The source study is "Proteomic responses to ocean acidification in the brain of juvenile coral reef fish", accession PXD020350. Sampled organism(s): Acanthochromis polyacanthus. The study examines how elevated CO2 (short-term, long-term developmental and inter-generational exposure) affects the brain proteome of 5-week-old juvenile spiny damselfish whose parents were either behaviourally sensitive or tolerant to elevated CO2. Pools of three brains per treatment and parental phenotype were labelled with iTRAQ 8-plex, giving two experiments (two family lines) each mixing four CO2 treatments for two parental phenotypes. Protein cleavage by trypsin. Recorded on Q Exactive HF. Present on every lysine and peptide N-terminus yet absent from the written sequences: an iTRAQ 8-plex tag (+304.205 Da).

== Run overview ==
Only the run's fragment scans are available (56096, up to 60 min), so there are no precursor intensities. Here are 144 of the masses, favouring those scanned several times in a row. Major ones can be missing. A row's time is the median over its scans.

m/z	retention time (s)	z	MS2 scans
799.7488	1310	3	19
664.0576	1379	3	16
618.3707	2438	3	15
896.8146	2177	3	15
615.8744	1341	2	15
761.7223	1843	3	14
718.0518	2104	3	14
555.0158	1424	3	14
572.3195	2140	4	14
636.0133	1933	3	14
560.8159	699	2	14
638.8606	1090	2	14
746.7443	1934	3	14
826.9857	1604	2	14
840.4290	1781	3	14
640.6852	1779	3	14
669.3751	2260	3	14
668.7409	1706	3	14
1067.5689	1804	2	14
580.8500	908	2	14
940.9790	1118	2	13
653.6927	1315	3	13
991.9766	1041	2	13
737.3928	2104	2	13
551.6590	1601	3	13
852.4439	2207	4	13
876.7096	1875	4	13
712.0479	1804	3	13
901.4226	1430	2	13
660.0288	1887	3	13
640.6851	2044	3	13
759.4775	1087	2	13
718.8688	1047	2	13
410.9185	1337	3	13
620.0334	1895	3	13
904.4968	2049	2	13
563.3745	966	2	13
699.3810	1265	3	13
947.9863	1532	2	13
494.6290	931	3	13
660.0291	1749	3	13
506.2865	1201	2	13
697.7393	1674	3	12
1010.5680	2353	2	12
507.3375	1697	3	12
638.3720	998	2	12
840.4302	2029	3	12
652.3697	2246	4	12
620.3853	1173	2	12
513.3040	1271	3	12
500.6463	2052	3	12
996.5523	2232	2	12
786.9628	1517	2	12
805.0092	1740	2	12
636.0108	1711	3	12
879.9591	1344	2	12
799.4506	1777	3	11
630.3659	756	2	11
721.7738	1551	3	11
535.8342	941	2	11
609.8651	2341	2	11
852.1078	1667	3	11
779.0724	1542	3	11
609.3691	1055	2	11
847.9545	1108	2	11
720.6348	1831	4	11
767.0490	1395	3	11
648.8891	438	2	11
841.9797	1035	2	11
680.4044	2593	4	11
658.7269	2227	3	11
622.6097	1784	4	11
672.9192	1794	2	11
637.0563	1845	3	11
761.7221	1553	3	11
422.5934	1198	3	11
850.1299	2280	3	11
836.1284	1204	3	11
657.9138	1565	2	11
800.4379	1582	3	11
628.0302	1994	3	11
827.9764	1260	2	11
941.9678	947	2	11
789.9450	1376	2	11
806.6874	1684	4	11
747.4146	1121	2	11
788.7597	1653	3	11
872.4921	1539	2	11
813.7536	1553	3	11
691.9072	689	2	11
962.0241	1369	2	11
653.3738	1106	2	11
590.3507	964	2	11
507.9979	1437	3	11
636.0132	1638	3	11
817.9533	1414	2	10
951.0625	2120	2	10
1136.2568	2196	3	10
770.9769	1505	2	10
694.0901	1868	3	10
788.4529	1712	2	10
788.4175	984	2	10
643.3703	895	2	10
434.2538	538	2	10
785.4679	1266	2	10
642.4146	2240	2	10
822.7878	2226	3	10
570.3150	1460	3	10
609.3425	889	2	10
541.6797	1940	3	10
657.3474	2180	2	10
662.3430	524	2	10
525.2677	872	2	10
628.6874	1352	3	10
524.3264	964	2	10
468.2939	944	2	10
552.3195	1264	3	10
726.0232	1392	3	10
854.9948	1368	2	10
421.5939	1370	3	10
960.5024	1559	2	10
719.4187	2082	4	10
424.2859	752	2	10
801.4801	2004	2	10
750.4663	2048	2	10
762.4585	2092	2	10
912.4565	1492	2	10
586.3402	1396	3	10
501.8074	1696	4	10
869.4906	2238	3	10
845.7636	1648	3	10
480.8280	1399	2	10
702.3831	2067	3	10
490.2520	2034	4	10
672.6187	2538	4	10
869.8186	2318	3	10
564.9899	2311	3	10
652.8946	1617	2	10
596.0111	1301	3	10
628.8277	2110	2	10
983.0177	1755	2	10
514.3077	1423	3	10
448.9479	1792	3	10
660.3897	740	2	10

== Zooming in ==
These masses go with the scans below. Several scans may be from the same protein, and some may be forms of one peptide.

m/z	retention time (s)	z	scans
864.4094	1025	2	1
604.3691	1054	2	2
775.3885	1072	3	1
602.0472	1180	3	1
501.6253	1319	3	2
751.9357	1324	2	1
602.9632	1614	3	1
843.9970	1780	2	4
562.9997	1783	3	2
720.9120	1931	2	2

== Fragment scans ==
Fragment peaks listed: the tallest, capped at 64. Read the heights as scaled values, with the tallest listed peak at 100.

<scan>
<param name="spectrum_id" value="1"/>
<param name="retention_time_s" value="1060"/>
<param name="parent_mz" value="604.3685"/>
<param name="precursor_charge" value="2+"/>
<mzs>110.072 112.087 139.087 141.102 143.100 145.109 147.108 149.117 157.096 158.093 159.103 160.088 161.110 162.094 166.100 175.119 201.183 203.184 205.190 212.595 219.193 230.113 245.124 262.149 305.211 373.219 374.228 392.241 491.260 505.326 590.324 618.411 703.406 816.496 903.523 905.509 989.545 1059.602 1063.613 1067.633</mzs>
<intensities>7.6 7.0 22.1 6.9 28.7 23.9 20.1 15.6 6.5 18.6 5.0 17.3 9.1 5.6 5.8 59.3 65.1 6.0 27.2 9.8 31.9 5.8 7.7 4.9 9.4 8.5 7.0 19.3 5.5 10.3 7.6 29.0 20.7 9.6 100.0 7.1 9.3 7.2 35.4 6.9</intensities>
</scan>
Peptide call: SLLVQTSR
Confidence: secure
Assignments:
| m/z | ion |
|---|---|
| 112.087 | imm. R-NH3 |
| 158.093 | y1-NH3+ |
| 175.119 | y1+ |
| 245.124 | y2-NH3+ |
| 262.149 | y2+ |
| 305.211 | tag ion |
| 392.241 | b1+ |
| 491.260 | y4+ |
| 505.326 | b2+ |
| 590.324 | y5+ |
| 618.411 | b3+ |
| 703.406 | y6+ |
| 816.496 | y7+ |

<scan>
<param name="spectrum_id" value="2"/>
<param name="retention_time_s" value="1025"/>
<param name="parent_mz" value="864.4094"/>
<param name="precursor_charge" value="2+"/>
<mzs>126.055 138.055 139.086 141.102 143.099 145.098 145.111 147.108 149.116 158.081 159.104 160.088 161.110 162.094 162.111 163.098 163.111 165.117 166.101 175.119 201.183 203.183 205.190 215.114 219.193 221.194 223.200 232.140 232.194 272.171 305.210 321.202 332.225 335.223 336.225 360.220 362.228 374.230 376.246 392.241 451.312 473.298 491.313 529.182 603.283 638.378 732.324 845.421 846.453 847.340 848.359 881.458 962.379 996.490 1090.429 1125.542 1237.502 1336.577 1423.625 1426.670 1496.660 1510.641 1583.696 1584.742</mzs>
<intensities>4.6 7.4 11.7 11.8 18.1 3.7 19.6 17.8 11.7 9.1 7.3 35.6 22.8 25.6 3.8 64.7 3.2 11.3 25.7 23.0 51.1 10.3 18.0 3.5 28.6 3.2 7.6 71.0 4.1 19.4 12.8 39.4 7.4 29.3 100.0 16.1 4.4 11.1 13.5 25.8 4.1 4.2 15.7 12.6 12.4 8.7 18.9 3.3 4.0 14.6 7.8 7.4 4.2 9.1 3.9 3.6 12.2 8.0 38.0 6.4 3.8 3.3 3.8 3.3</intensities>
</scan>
Peptide call: SVFQDDEGQADGR
Confidence: secure
Assignments:
| m/z | ion |
|---|---|
| 175.119 | y1+ |
| 215.114 | y2-NH3+ |
| 232.140 | y2+ |
| 305.210 | tag ion |
| 392.241 | b1+ |
| 473.298 | b2-H2O+ |
| 491.313 | b2+ |
| 603.283 | y6+ |
| 638.378 | b3+ |
| 732.324 | y7+ |
| 847.340 | y8+ |
| 881.458 | b5+ |
| 962.379 | y9+ |
| 996.490 | b6+ |
| 1090.429 | y10+ |
| 1125.542 | b7+ |
| 1237.502 | y11+ |
| 1336.577 | y12+ |
| 1496.660 | b11+ |

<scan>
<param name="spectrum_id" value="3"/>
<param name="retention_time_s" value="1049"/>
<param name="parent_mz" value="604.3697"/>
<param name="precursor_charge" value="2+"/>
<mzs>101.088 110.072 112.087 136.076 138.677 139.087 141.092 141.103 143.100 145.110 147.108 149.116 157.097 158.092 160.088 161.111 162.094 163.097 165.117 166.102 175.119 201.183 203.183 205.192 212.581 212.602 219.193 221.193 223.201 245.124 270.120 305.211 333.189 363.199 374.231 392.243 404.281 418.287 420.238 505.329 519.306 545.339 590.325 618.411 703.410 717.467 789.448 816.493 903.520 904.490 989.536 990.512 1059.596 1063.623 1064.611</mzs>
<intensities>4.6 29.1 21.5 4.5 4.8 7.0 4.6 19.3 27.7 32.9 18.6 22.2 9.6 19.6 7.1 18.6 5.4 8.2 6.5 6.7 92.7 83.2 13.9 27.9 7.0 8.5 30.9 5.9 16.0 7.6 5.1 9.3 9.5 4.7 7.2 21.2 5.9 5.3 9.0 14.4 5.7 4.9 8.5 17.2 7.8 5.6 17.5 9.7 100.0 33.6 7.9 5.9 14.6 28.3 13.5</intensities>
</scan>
Same precursor as scan 1 and at about the same time. Recurring here: scan 1's b1+, b2+, b3+, y1+, y5+, y6+ and y7+.
Peptide call: SLLVQTSR
Confidence: secure
Assignments:
| m/z | ion |
|---|---|
| 112.087 | imm. R-NH3 |
| 158.092 | y1-NH3+ |
| 175.119 | y1+ |
| 245.124 | y2-NH3+ |
| 305.211 | tag ion |
| 363.199 | y3+ |
| 392.243 | b1+ |
| 505.329 | b2+ |
| 590.325 | y5+ |
| 618.411 | b3+ |
| 703.410 | y6+ |
| 816.493 | y7+ |

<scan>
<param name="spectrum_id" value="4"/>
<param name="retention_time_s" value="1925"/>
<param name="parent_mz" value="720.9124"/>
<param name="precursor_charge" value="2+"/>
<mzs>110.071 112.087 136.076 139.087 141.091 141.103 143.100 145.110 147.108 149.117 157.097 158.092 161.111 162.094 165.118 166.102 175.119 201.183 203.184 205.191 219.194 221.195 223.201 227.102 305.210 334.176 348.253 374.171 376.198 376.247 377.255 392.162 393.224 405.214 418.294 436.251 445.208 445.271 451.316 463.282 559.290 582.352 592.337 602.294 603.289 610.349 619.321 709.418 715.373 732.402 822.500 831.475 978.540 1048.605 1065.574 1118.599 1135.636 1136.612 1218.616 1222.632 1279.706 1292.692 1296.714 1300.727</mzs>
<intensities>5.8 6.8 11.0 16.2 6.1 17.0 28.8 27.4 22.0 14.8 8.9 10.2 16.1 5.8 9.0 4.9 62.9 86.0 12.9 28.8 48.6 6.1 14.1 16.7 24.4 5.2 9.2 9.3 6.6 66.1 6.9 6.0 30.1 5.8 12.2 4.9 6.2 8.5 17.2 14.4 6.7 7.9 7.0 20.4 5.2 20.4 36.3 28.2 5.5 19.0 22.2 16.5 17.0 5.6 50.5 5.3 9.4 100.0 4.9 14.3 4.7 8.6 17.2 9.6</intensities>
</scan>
Peptide call: ASFVLPEFAR
Confidence: secure
Assignments:
| m/z | ion |
|---|---|
| 112.087 | imm. R-NH3 |
| 158.092 | y1-NH3+ |
| 175.119 | y1+ |
| 305.210 | tag ion |
| 334.176 | internal SFV |
| 348.253 | a1+ |
| 374.171 | internal PEF |
| 376.198 | y3-NH3+ |
| 376.247 | b1+ |
| 393.224 | y3+ |
| 445.208 | internal PEFA |
| 445.271 | b2-H2O+ |
| 463.282 | b2+ |
| 582.352 | a3+ |
| 592.337 | b3-H2O+ |
| 602.294 | y5-NH3+ |
| 610.349 | b3+ |
| 619.321 | y5+ |
| 709.418 | b4+ |
| 715.373 | y6-NH3+ |
| 732.402 | y6+ |
| 822.500 | b5+ |
| 831.475 | y7+ |
| 978.540 | y8+ |
| 1048.605 | b7+ |
| 1065.574 | y9+ |

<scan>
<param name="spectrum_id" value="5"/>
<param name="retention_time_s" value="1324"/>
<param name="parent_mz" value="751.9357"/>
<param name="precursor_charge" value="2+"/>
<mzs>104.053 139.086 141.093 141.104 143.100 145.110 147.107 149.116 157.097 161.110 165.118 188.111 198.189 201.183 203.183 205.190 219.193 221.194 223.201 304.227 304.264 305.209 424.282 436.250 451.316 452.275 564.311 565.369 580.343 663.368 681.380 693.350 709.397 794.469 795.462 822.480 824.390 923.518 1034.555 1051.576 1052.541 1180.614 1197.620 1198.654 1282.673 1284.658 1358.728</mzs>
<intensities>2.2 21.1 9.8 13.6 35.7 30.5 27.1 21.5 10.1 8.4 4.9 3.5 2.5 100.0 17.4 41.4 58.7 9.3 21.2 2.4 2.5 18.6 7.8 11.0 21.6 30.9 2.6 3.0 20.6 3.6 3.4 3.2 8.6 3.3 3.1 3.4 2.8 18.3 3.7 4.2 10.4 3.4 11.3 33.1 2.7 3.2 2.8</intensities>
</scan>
Peptide call: FQTLEEK
Confidence: secure
Assignments:
| m/z | ion |
|---|---|
| 305.209 | tag ion |
| 424.282 | a1+ |
| 451.316 | y1+ |
| 452.275 | b1+ |
| 580.343 | b2+ |
| 663.368 | b3-H2O+ |
| 681.380 | b3+ |
| 709.397 | y3+ |
| 794.469 | b4+ |
| 822.480 | y4+ |
| 923.518 | b5+ |
| 1034.555 | b6-H2O+ |
| 1051.576 | y6+ |
| 1052.541 | b6+ |

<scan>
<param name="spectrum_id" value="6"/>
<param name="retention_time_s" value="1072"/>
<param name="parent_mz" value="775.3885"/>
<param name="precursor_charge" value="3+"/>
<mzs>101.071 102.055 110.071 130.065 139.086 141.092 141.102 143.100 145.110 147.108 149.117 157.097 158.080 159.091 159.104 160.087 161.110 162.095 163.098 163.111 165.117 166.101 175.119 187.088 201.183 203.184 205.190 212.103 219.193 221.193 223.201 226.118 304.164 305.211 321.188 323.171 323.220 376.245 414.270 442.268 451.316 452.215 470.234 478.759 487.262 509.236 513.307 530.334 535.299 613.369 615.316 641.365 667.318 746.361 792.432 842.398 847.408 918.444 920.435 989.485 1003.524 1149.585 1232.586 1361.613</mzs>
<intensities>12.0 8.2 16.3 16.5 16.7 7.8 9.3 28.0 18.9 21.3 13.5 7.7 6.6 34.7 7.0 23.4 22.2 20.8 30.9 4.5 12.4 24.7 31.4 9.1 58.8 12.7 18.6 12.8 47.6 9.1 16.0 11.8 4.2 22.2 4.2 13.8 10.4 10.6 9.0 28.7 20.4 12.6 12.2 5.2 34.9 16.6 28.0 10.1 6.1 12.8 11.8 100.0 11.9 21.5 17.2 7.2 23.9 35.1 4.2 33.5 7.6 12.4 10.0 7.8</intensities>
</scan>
Peptide call: HAQPPQEGWAATMQPNTR
Confidence: secure
Assignments:
| m/z | ion |
|---|---|
| 101.071 | imm. Q |
| 102.055 | imm. E |
| 110.071 | imm. H |
| 159.091 | imm. W |
| 175.119 | y1+ |
| 212.103 | internal PN |
| 226.118 | internal QP |
| 305.211 | tag ion |
| 321.188 | b3++ |
| 323.171 | internal QPP |
| 414.270 | a1+ |
| 442.268 | b1+ |
| 452.215 | internal PPQE |
| 470.234 | y4-NH3+ |
| 487.262 | y4+ |
| 509.236 | internal PPQEG |
| 513.307 | b2+ |
| 613.369 | a3+ |
| 615.316 | y5+ |
| 641.365 | b3+ |
| 746.361 | y6+ |
| 842.398 | y15++ |
| 847.408 | y7+ |
| 918.444 | y8+ |
| 989.485 | y9+ |
| 1149.585 | b8+ |
| 1232.586 | y11+ |
| 1361.613 | y12+ |

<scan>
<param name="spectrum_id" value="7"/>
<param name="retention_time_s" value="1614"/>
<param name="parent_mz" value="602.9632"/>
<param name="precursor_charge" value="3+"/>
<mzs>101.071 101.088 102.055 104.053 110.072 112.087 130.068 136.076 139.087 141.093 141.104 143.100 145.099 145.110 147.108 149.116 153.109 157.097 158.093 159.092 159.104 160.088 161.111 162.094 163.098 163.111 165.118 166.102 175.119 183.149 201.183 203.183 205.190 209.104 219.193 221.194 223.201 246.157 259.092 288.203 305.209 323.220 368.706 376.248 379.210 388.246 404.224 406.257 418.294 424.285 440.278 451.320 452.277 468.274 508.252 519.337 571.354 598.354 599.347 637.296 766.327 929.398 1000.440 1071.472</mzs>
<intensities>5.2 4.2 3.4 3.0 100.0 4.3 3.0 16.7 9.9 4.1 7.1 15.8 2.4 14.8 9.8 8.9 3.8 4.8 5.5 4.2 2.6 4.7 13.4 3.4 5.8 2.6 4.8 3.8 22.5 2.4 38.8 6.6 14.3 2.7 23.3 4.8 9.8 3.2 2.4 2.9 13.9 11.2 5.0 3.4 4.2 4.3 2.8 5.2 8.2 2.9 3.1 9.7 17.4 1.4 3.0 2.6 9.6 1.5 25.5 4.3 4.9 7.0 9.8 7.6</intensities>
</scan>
Peptide call: FFHAAYEEEFGR
Confidence: secure
Assignments:
| m/z | ion |
|---|---|
| 102.055 | imm. E |
| 110.072 | imm. H |
| 112.087 | imm. R-NH3 |
| 136.076 | imm. Y |
| 158.093 | y1-NH3+ |
| 175.119 | y1+ |
| 209.104 | internal HA |
| 259.092 | internal EE |
| 305.209 | tag ion |
| 368.706 | b3++ |
| 379.210 | y3+ |
| 404.224 | b4++ |
| 424.285 | a1+ |
| 452.277 | b1+ |
| 508.252 | y4+ |
| 571.354 | a2+ |
| 599.347 | b2+ |
| 637.296 | y5+ |
| 766.327 | y6+ |
| 929.398 | y7+ |
| 1000.440 | y8+ |
| 1071.472 | y9+ |

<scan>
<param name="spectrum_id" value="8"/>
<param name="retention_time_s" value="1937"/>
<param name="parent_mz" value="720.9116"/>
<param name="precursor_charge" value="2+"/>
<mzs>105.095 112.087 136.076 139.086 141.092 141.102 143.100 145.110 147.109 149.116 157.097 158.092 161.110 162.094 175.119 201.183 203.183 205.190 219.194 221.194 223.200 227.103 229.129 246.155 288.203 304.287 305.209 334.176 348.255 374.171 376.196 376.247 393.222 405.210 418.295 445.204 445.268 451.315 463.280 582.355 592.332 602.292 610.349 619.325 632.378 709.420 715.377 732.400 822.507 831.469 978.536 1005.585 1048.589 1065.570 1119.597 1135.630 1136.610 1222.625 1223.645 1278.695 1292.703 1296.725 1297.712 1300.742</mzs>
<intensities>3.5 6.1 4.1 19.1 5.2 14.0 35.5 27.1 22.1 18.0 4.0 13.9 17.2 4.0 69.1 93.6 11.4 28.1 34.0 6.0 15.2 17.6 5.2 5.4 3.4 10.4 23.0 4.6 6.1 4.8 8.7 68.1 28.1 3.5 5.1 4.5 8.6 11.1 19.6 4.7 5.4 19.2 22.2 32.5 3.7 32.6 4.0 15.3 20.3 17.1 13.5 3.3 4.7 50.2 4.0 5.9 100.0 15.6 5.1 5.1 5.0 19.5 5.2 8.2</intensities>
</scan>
The same precursor as scan 4 and at about the same time. The peaks in common include scan 4's b7+, y1+, y3+, y5+, y6+, y7+, y8+ and y9+.
Peptide call: ASFVLPEFAR
Confidence: secure
Assignments:
| m/z | ion |
|---|---|
| 112.087 | imm. R-NH3 |
| 158.092 | y1-NH3+ |
| 175.119 | y1+ |
| 227.103 | internal PE |
| 229.129 | y2-NH3+ |
| 246.155 | y2+ |
| 305.209 | tag ion |
| 334.176 | internal SFV |
| 348.255 | a1+ |
| 374.171 | internal PEF |
| 376.196 | y3-NH3+ |
| 376.247 | b1+ |
| 393.222 | y3+ |
| 445.204 | internal PEFA |
| 445.268 | b2-H2O+ |
| 463.280 | b2+ |
| 582.355 | a3+ |
| 592.332 | b3-H2O+ |
| 602.292 | y5-NH3+ |
| 610.349 | b3+ |
| 619.325 | y5+ |
| 709.420 | b4+ |
| 715.377 | y6-NH3+ |
| 732.400 | y6+ |
| 822.507 | b5+ |
| 831.469 | y7+ |
| 978.536 | y8+ |
| 1048.589 | b7+ |
| 1065.570 | y9+ |

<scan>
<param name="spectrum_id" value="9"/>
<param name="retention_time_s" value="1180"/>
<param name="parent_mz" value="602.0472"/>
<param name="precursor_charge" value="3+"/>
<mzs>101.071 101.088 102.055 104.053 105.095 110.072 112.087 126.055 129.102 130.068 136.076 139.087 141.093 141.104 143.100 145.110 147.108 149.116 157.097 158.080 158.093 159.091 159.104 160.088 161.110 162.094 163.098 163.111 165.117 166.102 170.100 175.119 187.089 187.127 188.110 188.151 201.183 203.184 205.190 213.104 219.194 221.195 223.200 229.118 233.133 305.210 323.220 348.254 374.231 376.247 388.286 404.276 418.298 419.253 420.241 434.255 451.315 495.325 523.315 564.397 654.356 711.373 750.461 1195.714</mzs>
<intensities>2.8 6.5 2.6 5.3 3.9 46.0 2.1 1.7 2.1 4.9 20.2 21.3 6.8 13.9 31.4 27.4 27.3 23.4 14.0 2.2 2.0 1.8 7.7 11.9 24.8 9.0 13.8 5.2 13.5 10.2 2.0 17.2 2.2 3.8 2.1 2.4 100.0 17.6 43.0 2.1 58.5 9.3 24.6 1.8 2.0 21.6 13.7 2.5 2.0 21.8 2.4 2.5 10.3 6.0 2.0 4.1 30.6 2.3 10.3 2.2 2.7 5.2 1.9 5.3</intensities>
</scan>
Peptide call: AFMGPLKK
Confidence: probable
Assignments:
| m/z | ion |
|---|---|
| 104.053 | imm. M |
| 305.210 | tag ion |
| 348.254 | a1+ |
| 376.247 | b1+ |
| 451.315 | y1+ |
| 495.325 | a2+ |
| 523.315 | b2+ |
| 654.356 | b3+ |
| 711.373 | b4+ |

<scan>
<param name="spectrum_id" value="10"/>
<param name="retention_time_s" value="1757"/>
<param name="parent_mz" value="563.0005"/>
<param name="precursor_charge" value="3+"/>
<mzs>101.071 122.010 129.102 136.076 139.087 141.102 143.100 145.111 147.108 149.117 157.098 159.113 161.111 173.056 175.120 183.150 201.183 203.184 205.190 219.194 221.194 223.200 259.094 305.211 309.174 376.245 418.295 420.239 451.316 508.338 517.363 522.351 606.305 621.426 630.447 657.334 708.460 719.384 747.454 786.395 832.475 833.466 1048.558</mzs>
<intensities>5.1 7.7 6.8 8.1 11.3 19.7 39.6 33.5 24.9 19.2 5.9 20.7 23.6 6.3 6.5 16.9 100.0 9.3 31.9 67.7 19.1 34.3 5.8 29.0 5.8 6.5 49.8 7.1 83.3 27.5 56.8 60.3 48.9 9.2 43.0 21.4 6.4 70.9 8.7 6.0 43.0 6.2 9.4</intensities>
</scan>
Peptide call: EGDLLFSVAK
Confidence: secure
Assignments:
| m/z | ion |
|---|---|
| 305.211 | tag ion |
| 451.316 | y1+ |
| 522.351 | y2+ |
| 606.305 | b3+ |
| 621.426 | y3+ |
| 708.460 | y4+ |
| 719.384 | b4+ |
| 832.475 | b5+ |
| 1048.558 | b7-H2O+ |

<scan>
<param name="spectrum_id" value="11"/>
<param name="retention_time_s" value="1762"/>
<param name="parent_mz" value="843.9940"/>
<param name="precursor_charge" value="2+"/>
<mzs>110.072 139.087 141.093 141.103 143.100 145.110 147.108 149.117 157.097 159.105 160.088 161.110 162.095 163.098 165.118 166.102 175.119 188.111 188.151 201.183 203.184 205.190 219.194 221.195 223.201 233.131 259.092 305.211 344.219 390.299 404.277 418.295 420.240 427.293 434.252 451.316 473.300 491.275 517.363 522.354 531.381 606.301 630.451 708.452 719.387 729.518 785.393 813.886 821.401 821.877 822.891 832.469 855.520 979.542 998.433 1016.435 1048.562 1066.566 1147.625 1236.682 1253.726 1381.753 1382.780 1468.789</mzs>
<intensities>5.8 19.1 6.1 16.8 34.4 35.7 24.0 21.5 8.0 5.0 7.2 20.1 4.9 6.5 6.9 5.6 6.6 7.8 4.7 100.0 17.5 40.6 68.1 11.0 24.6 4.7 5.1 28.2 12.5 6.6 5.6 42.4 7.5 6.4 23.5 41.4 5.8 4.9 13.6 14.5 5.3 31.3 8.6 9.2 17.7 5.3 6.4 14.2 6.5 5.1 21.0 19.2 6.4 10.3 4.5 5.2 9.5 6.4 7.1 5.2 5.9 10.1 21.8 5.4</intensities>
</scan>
The same neutral mass as scan 10, in a different charge state and at about the same time. Shared peaks include scan 10's b3+, b4+, b5+, y1+, y2+ and y4+.
Peptide call: EGDLLFSVAK
Confidence: secure
Assignments:
| m/z | ion |
|---|---|
| 305.211 | tag ion |
| 434.252 | b1+ |
| 451.316 | y1+ |
| 491.275 | b2+ |
| 522.354 | y2+ |
| 606.301 | b3+ |
| 708.452 | y4+ |
| 719.387 | b4+ |
| 832.469 | b5+ |
| 855.520 | y5+ |
| 979.542 | b6+ |
| 1048.562 | b7-H2O+ |
| 1066.566 | b7+ |
| 1147.625 | b8-H2O+ |
| 1236.682 | b9+ |
| 1253.726 | y9+ |

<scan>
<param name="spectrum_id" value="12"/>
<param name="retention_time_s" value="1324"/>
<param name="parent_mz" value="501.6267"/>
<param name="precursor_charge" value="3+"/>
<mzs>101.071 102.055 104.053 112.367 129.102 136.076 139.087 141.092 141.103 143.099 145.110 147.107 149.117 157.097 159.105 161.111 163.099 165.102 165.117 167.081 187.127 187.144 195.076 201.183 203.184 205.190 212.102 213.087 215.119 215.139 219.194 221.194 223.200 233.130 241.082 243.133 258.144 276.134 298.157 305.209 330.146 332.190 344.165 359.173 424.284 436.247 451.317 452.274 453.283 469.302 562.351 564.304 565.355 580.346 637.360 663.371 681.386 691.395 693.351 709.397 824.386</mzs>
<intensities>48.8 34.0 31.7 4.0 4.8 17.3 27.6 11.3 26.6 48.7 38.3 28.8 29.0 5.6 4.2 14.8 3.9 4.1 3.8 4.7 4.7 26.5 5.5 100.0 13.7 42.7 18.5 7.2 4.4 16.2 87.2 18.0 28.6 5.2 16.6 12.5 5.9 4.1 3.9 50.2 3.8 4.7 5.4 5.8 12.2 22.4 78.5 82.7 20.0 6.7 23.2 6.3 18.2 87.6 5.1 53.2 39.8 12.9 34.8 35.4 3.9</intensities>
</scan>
The same neutral mass as scan 5, at another charge and at about the same time. The peaks in common include scan 5's b1+, b2+, b3+, y1+ and y3+.
Peptide call: FQTLEEK
Confidence: probable
Assignments:
| m/z | ion |
|---|---|
| 101.071 | imm. Q |
| 102.055 | imm. E |
| 305.209 | tag ion |
| 424.284 | a1+ |
| 451.317 | y1+ |
| 452.274 | b1+ |
| 562.351 | y2-H2O+ |
| 580.346 | b2+ |
| 663.371 | b3-H2O+ |
| 681.386 | b3+ |
| 691.395 | y3-H2O+ |
| 709.397 | y3+ |

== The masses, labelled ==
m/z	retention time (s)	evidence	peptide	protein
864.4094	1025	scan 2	SVFQDDEGQADGR	Adhesion G protein-coupled receptor L1-like (A0A3Q1ES75)
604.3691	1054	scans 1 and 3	SLLVQTSR	Large ribosomal subunit protein uL3 (A0A3Q1GGG5)
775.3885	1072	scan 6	HAQPPQEGWAATMQPNTR	Adhesion G protein-coupled receptor L1-like (A0A3Q1ES75)
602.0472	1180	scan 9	AFMGPLKK	Large ribosomal subunit protein uL3 (A0A3Q1GGG5)
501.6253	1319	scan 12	FQTLEEK	Large ribosomal subunit protein uL3 (A0A3Q1GGG5)
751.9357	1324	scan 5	FQTLEEK	Large ribosomal subunit protein uL3 (A0A3Q1GGG5)
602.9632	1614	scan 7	FFHAAYEEEFGR	EIF3I
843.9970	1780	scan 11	EGDLLFSVAK	EIF3I
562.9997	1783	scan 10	EGDLLFSVAK	EIF3I
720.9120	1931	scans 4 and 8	ASFVLPEFAR	Spermidine synthase (A0A3Q1HIF8)

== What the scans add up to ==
- Scans 1, 3, 5, 9 and 12: 3 peptides of Large ribosomal subunit protein uL3 (A0A3Q1GGG5). These scans cover residues 366-373, 395-401 and 403-410 of its 419 residues.
- Scans 2 and 6: 2 peptides of Adhesion G protein-coupled receptor L1-like (A0A3Q1ES75). These scans cover residues 330-342 and 1366-1383 of its 1889 residues.
- Scans 7, 10 and 11: 2 peptides of Eukaryotic translation initiation factor 3 subunit I (EIF3I, A0A3Q1EEP2). These scans cover residues 21-30 and 269-280 of its 325 residues.